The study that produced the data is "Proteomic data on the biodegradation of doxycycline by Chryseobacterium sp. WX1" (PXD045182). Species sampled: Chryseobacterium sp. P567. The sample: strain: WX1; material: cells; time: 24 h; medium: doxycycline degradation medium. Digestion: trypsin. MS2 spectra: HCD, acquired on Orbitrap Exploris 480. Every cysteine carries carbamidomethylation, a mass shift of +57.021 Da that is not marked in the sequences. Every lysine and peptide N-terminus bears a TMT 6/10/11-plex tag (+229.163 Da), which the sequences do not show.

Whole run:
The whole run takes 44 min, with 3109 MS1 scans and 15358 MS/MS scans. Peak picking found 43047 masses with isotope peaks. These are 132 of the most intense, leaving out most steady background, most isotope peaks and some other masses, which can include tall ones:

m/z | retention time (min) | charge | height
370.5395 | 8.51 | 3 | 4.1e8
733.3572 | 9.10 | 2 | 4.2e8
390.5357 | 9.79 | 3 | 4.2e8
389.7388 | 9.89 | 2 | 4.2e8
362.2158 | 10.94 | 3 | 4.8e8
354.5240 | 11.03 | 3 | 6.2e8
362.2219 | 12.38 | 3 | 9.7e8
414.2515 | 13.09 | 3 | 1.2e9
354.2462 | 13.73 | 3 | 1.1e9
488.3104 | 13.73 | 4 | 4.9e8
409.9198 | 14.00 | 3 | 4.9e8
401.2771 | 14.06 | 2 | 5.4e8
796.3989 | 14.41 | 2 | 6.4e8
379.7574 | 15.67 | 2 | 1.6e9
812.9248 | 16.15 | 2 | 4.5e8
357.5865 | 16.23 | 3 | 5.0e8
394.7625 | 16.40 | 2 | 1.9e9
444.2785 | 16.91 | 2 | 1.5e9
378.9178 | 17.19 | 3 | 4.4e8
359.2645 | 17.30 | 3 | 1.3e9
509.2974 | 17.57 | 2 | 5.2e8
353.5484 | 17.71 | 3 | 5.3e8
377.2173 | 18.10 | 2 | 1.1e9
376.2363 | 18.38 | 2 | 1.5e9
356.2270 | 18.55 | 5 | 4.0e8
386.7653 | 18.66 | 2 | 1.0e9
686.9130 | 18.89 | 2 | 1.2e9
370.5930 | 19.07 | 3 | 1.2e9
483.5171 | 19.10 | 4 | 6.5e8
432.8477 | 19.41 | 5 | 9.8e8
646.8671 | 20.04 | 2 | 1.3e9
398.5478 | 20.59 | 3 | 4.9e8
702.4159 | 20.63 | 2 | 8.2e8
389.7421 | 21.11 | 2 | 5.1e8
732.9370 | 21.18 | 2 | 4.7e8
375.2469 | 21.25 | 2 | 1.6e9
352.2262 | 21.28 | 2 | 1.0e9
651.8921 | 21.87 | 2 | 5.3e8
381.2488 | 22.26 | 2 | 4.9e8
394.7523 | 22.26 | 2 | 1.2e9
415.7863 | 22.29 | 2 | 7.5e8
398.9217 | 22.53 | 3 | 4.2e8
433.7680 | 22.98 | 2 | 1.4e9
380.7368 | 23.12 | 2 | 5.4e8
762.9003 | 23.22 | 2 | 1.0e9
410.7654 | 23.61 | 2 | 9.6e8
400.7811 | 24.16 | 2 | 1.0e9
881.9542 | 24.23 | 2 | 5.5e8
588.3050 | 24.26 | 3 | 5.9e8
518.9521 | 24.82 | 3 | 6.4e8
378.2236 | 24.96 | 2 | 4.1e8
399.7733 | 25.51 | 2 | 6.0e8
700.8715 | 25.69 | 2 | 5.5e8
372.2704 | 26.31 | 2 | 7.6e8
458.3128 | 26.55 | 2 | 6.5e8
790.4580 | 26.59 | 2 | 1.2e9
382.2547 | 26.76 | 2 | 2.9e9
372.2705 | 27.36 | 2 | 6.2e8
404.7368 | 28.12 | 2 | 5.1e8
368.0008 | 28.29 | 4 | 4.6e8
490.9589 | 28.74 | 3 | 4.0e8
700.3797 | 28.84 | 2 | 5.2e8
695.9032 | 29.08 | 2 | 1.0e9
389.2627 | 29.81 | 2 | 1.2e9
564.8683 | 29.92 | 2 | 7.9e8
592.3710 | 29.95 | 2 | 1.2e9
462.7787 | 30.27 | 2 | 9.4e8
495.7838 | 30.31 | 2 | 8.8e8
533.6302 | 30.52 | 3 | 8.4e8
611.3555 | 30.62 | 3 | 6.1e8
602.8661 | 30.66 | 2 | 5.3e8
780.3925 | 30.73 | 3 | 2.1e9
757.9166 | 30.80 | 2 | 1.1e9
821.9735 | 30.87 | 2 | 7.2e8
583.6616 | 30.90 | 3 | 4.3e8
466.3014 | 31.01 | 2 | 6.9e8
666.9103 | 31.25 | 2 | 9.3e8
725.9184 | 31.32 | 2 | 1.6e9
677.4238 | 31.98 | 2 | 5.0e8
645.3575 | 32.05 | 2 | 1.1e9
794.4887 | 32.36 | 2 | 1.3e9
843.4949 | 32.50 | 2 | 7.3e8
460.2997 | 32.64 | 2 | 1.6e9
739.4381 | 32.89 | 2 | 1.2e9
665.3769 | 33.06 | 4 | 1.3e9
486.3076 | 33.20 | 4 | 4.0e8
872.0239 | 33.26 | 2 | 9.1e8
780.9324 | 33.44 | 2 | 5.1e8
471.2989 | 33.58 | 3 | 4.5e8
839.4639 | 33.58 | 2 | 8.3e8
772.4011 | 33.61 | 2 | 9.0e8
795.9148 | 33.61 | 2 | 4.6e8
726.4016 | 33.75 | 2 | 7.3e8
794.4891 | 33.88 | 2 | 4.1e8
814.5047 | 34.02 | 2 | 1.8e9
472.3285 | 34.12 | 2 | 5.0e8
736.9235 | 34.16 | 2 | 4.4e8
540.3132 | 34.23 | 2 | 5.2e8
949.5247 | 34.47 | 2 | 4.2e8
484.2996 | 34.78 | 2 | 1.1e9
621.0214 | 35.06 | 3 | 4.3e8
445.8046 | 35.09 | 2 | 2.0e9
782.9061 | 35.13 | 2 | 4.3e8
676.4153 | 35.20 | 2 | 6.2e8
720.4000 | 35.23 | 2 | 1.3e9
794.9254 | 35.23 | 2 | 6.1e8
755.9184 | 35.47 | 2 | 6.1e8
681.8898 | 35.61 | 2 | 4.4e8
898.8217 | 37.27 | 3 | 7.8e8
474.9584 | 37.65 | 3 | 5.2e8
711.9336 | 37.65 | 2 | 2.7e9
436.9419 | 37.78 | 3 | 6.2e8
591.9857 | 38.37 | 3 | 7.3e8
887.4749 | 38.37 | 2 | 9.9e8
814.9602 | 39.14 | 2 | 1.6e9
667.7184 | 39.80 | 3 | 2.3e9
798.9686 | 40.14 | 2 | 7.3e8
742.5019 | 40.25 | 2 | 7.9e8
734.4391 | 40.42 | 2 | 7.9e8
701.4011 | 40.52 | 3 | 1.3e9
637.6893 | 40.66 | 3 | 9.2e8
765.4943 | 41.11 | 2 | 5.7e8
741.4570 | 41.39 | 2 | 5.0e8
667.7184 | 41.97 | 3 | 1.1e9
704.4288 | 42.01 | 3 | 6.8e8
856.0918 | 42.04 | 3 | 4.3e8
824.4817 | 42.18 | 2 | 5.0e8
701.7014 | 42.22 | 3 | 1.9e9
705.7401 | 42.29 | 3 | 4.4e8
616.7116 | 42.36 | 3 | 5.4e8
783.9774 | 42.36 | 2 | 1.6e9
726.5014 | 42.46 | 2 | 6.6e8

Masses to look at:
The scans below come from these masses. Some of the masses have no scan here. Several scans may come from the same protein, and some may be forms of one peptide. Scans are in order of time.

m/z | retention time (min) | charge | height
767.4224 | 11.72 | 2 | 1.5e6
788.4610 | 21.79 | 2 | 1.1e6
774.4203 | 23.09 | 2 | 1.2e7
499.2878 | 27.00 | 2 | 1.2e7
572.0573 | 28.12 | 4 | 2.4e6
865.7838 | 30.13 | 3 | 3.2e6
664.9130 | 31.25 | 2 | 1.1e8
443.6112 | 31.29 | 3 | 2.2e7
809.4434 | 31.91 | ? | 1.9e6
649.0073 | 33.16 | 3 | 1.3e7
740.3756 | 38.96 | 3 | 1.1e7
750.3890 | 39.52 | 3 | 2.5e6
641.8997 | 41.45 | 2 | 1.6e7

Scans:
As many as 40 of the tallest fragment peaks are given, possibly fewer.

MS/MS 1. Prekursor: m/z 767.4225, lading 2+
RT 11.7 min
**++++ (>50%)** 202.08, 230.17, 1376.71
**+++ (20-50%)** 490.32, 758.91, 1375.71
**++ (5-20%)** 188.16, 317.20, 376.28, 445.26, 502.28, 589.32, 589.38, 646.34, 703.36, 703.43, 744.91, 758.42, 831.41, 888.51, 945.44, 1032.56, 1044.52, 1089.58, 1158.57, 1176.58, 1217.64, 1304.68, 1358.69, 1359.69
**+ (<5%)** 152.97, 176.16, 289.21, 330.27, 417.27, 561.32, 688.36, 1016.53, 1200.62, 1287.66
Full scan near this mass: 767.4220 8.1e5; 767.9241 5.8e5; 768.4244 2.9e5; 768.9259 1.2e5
Labelled peaks: {"376.28": "y1", "490.32": "y2", "703.43": "y4", "888.51": "y6", "1032.56": "y8", "1089.58": "y9", "1217.64": "y10", "317.20": "b1", "445.26": "b2", "502.28": "b3", "589.32": "b4", "646.34": "b5", "703.36": "b6", "831.41": "b7", "1044.52": "b9", "1158.57": "b10", "1200.62": "y10-NH3", "289.21": "a1", "417.27": "a2", "561.32": "a4", "1016.53": "a9", "758.42": "prec-H2O(2+)", "758.91": "prec-NH3(2+)", "230.17": "tag ion"}
Best candidate: SQGSGGQNVNK - 99%
From: Peptide chain release factor H (EG352_13870, A0AAD1DVG5, Chryseobacterium indologenes)

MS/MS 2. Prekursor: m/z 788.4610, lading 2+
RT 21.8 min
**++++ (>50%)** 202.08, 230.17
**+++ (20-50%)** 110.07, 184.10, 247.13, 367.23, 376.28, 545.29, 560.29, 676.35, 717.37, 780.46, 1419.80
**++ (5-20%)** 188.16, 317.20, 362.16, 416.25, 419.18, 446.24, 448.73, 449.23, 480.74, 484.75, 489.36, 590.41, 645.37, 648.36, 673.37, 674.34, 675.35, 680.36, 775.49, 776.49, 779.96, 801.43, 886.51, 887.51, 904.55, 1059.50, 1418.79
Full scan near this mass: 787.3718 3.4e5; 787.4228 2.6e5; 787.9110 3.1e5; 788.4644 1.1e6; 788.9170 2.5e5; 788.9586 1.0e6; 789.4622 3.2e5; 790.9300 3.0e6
Labelled peaks: {"376.28": "y1", "489.36": "y2", "590.41": "y3", "775.49": "y5", "317.20": "b1", "446.24": "b2", "560.29": "b3", "673.37": "b4", "801.43": "b5", "230.17": "tag ion"}
Best candidate: SENLQGQTLK - 99%
From: SPFH domain-containing protein (EG352_02365, A0A5R9PM51, Chryseobacterium indologenes)

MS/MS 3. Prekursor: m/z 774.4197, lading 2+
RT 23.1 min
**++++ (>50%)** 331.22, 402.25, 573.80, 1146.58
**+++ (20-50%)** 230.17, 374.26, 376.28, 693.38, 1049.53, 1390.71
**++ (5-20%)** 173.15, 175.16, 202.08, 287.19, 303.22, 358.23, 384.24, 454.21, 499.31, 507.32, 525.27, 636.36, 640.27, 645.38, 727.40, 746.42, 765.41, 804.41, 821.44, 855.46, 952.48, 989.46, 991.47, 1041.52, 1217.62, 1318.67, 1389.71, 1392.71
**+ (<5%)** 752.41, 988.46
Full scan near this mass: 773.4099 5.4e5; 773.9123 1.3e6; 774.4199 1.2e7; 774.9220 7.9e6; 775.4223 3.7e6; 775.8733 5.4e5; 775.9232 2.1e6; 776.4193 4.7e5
Labelled peaks: {"376.28": "y1", "507.32": "y2", "636.36": "y3", "693.38": "y4", "821.44": "y5", "952.48": "y6", "1049.53": "y7", "525.27": "y7(2+)", "1146.58": "y8", "573.80": "y8(2+)", "1217.62": "y9", "331.22": "b1", "402.25": "b2", "499.31": "b3", "727.40": "b5", "855.46": "b6", "1041.52": "b8", "804.41": "y5-NH3", "384.24": "b2-H2O", "303.22": "a1", "374.26": "a2", "765.41": "prec-H2O(2+)", "454.21": "int PPMQ", "640.27": "int PPMQGE", "230.17": "tag ion"}
Best candidate: TAPPMQGEMK - 99%
From: 7,8-dihydroneopterin aldolase (folB, A0AAD0YWQ2, Chryseobacterium indologenes)

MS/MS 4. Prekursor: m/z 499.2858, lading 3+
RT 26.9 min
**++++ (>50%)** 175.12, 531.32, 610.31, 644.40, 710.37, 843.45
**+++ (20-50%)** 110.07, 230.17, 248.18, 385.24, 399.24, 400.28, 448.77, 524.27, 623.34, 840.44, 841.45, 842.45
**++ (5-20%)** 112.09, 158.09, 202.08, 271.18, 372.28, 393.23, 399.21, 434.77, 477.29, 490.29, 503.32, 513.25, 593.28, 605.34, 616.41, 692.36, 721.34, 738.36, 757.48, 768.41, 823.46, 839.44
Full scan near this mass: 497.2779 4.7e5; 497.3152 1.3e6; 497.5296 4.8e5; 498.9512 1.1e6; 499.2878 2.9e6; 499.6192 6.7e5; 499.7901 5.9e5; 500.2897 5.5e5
Labelled peaks: {"175.12": "y1", "399.21": "y3", "513.25": "y4", "610.31": "y5", "738.36": "y6", "400.28": "b2", "531.32": "b3", "644.40": "b4", "757.48": "b5", "158.09": "y1-NH3", "593.28": "y5-NH3", "721.34": "y6-NH3", "372.28": "a2", "503.32": "a3", "616.41": "a4", "110.07": "Imm-H", "112.09": "Imm-R-NH3", "230.17": "tag ion"}
Best candidate: GLMIIQPNHSR isolated at M+1 - 99%
From: SPFH domain-containing protein (EG352_02365, A0A5R9PM51, Chryseobacterium indologenes)

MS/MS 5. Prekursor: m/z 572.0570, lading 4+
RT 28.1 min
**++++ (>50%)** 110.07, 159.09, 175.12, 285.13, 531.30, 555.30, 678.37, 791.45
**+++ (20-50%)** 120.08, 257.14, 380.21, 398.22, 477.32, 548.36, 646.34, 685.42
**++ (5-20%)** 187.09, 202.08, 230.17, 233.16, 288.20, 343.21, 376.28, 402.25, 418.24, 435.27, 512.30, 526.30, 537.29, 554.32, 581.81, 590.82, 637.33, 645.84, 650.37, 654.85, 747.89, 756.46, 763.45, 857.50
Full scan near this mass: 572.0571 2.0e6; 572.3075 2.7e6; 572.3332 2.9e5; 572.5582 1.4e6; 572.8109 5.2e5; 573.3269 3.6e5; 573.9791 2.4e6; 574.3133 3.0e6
Labelled peaks: {"376.28": "y1", "477.32": "y2", "548.36": "y3", "685.42": "y4", "343.21": "y4(2+)", "756.46": "y5", "857.50": "y6", "526.30": "y8(2+)", "590.82": "y9(2+)", "654.85": "y10(2+)", "747.89": "y11(2+)", "402.25": "b2", "531.30": "b3", "678.37": "b4", "791.45": "b5", "581.81": "y9-H2O(2+)", "645.84": "y10-H2O(2+)", "646.34": "y10-NH3(2+)", "650.37": "a4", "763.45": "a5", "110.07": "Imm-H", "120.08": "Imm-F", "159.09": "Imm-W", "230.17": "tag ion"}
Best candidate: TAEFLWQEGHTAHATK - 99%
From: Proline--tRNA ligase (proS, A0A1N7NHM6, Chryseobacterium gambrini)

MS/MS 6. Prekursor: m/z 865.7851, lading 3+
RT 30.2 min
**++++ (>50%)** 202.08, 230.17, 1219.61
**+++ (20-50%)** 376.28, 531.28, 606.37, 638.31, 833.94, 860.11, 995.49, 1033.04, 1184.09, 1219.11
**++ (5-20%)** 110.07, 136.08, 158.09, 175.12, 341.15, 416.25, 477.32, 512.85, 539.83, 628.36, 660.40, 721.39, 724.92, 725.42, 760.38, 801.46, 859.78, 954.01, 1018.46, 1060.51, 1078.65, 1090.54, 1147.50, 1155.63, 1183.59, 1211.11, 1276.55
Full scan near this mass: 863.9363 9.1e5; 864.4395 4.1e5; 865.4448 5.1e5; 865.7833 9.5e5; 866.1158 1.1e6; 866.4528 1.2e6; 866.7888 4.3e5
Labelled peaks: {"376.28": "y1", "477.32": "y2", "606.37": "y3", "721.39": "y4", "1078.65": "y5", "539.83": "y5(2+)", "660.40": "y7(2+)", "724.92": "y8(2+)", "954.01": "y12(2+)", "1033.04": "y14(2+)", "1090.54": "y15(2+)", "416.25": "b1", "531.28": "b2", "760.38": "b5", "1018.46": "b7", "1147.50": "b8", "1276.55": "b9", "995.49": "b13(2+)", "859.78": "prec-H2O(3+)", "860.11": "prec-NH3(3+)", "230.17": "tag ion", "725.42": "y8(2+) isotope"}
Best candidate: WDGTAEEEEQIKDETK - 99%
From: Proline--tRNA ligase (proS, A0A1N7NHM6, Chryseobacterium gambrini)

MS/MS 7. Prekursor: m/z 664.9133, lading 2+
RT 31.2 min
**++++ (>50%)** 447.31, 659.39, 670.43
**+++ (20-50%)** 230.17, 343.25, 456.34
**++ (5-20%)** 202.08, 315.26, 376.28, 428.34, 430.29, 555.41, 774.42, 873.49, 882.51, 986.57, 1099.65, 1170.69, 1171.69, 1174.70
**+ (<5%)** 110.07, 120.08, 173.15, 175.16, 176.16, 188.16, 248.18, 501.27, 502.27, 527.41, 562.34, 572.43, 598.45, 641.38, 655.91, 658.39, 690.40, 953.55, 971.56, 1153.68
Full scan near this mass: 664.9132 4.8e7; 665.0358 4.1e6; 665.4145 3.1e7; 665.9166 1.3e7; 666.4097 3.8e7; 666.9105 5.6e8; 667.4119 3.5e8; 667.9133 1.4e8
Labelled peaks: {"376.28": "y1", "447.31": "y2", "562.34": "y3", "659.39": "y4", "774.42": "y5", "873.49": "y6", "986.57": "y7", "343.25": "b1", "456.34": "b2", "555.41": "b3", "670.43": "b4", "882.51": "b6", "953.55": "b7", "430.29": "y2-NH3", "641.38": "y4-H2O", "315.26": "a1", "428.34": "a2", "527.41": "a3", "655.91": "prec-H2O(2+)", "230.17": "tag ion"}
Best candidate: LIVDPDAK - 99%
From: Proline--tRNA ligase (proS, A0A1N7NHM6, Chryseobacterium gambrini)

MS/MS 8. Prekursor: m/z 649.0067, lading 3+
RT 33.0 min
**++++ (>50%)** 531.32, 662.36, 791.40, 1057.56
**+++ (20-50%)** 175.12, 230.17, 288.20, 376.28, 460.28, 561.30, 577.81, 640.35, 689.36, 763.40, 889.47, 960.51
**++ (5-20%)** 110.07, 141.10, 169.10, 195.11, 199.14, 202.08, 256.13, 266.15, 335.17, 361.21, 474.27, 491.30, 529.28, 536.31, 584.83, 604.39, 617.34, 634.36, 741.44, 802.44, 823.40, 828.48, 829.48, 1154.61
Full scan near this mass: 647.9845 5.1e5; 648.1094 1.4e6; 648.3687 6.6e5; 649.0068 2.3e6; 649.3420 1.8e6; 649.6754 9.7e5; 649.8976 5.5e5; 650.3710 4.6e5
Labelled peaks: {"175.12": "y1", "288.20": "y2", "474.27": "y4", "561.30": "y5", "689.36": "y6", "802.44": "y7", "889.47": "y8", "960.51": "y9", "1057.56": "y10", "529.28": "y10(2+)", "1154.61": "y11", "577.81": "y11(2+)", "361.21": "b1", "460.28": "b2", "531.32": "b3", "662.36": "b4", "791.40": "b5", "634.36": "a4", "763.40": "a5", "141.10": "int PA-CO", "169.10": "int PA", "195.11": "int PP", "256.13": "int PAS", "266.15": "int PPA", "230.17": "tag ion"}
Best candidate: MVAMEPPASLQSGEIR - 99%
From: Glucose-6-phosphate 1-dehydrogenase (zwf, A0A411DHJ7, Chryseobacterium indologenes)

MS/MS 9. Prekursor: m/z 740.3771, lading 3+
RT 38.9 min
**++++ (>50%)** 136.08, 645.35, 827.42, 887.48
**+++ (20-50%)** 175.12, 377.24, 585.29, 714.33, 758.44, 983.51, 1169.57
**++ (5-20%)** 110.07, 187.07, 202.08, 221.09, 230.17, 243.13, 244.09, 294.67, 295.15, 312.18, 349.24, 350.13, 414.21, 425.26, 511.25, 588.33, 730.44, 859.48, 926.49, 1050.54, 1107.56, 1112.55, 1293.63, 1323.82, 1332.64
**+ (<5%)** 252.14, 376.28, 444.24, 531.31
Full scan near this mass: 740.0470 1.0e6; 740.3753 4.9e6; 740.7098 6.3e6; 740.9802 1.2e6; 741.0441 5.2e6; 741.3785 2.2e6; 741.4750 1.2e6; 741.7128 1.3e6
Labelled peaks: {"175.12": "y1", "312.18": "y2", "425.26": "y3", "585.29": "y4", "714.33": "y5", "827.42": "y6", "414.21": "y6(2+)", "926.49": "y7", "983.51": "y8", "1112.55": "y9", "1169.57": "y10", "1332.64": "y11", "377.24": "b1", "531.31": "b3", "588.33": "b4", "645.35": "b5", "758.44": "b6", "887.48": "b7", "1050.54": "b8", "1107.56": "b9", "1293.63": "b11", "295.15": "y2-NH3", "349.24": "a1", "730.44": "a6", "859.48": "a7", "187.07": "int GE", "221.09": "int YG", "243.13": "int LE", "244.09": "int GEG", "350.13": "int EYG", "511.25": "int PGGGLE", "110.07": "Imm-H", "136.08": "Imm-Y", "230.17": "tag ion"}
Best candidate: FPGGGLEYGEGVLECLHR - 99%
From: NUDIX hydrolase (EG352_01550, A0A1Z3VZY9, Chryseobacterium indologenes)

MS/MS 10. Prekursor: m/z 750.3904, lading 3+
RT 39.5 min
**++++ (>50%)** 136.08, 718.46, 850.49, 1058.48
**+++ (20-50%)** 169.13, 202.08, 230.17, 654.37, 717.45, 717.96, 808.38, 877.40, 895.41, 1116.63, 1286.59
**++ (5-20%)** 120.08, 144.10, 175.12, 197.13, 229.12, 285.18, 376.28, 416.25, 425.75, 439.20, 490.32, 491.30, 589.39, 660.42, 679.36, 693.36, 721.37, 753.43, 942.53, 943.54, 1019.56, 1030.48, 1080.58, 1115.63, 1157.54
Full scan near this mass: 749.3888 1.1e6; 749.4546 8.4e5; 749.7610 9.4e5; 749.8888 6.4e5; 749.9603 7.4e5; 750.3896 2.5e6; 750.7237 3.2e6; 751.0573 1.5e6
Labelled peaks: {"491.30": "y2", "654.37": "y3", "753.43": "y4", "850.49": "y5", "425.75": "y5(2+)", "416.25": "b1", "693.36": "b3", "808.38": "b4", "895.41": "b5", "1058.48": "b6", "1157.54": "b7", "1286.59": "b8", "877.40": "b5-H2O", "1030.48": "a6", "169.13": "int PV-CO", "197.13": "int PV", "229.12": "int VE", "717.45": "int PVYK", "136.08": "Imm-Y", "230.17": "tag ion"}
Best candidate: WYNDSYVEIPVYKD - 99%
From: CocE/NonD family hydrolase (EG352_05775, A0AAD0YUC7, Chryseobacterium indologenes)

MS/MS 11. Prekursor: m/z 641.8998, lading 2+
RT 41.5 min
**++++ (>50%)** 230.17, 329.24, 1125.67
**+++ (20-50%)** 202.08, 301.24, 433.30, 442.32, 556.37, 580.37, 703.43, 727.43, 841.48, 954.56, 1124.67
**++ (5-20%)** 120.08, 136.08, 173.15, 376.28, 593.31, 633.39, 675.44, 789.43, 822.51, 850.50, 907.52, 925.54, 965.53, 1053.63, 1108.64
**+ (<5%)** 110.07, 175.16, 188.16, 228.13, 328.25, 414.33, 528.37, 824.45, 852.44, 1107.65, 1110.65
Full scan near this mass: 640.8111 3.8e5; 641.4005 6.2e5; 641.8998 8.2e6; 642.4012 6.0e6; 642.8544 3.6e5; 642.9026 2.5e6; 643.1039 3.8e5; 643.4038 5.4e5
Labelled peaks: {"376.28": "y1", "433.30": "y2", "580.37": "y3", "727.43": "y4", "841.48": "y5", "954.56": "y6", "329.24": "b1", "442.32": "b2", "556.37": "b3", "703.43": "b4", "850.50": "b5", "907.52": "b6", "824.45": "y5-NH3", "301.24": "a1", "414.33": "a2", "528.37": "a3", "675.44": "a4", "822.51": "a5", "633.39": "prec-NH3(2+)", "228.13": "int LN", "120.08": "Imm-F", "230.17": "tag ion"}
Best candidate: VLNFFGK - 99%
From: SPFH domain-containing protein (EG352_02365, A0A5R9PM51, Chryseobacterium indologenes)

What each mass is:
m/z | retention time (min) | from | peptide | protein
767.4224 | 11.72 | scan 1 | SQGSGGQNVNK | Peptide chain release factor H (A0AAD1DVG5)
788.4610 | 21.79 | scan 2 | SENLQGQTLK | SPFH domain-containing protein (A0A5R9PM51)
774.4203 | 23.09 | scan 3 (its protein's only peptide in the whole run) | TAPPMQGEMK | folB (rests on one peptide)
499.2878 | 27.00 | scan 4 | GLMIIQPNHSR isolated at M+1 | SPFH domain-containing protein (A0A5R9PM51)
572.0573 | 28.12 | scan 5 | TAEFLWQEGHTAHATK | proS
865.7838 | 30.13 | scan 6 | WDGTAEEEEQIKDETK | proS
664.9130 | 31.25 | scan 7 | LIVDPDAK | proS
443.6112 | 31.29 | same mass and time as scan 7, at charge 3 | LIVDPDAK | proS
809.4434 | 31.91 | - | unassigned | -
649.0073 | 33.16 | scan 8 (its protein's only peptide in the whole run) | MVAMEPPASLQSGEIR | zwf (rests on one peptide)
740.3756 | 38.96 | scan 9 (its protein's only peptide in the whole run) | FPGGGLEYGEGVLECLHR | NUDIX hydrolase (A0A1Z3VZY9) (rests on one peptide)
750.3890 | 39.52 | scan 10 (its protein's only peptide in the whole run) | WYNDSYVEIPVYKD | CocE/NonD family hydrolase (A0AAD0YUC7) (rests on one peptide)
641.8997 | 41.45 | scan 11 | VLNFFGK | SPFH domain-containing protein (A0A5R9PM51)

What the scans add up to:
- Scans 2, 4 and 11: 3 peptides of SPFH domain-containing protein (EG352_02365, A0A5R9PM51, Chryseobacterium indologenes). These scans cover residues 55-72 and 98-107 of its 288 residues.
- Scans 5, 6 and 7: 3 peptides of Proline--tRNA ligase (proS, A0A1N7NHM6, Chryseobacterium gambrini). These scans cover residues 106-113, 165-180 and 442-457 of its 491 residues.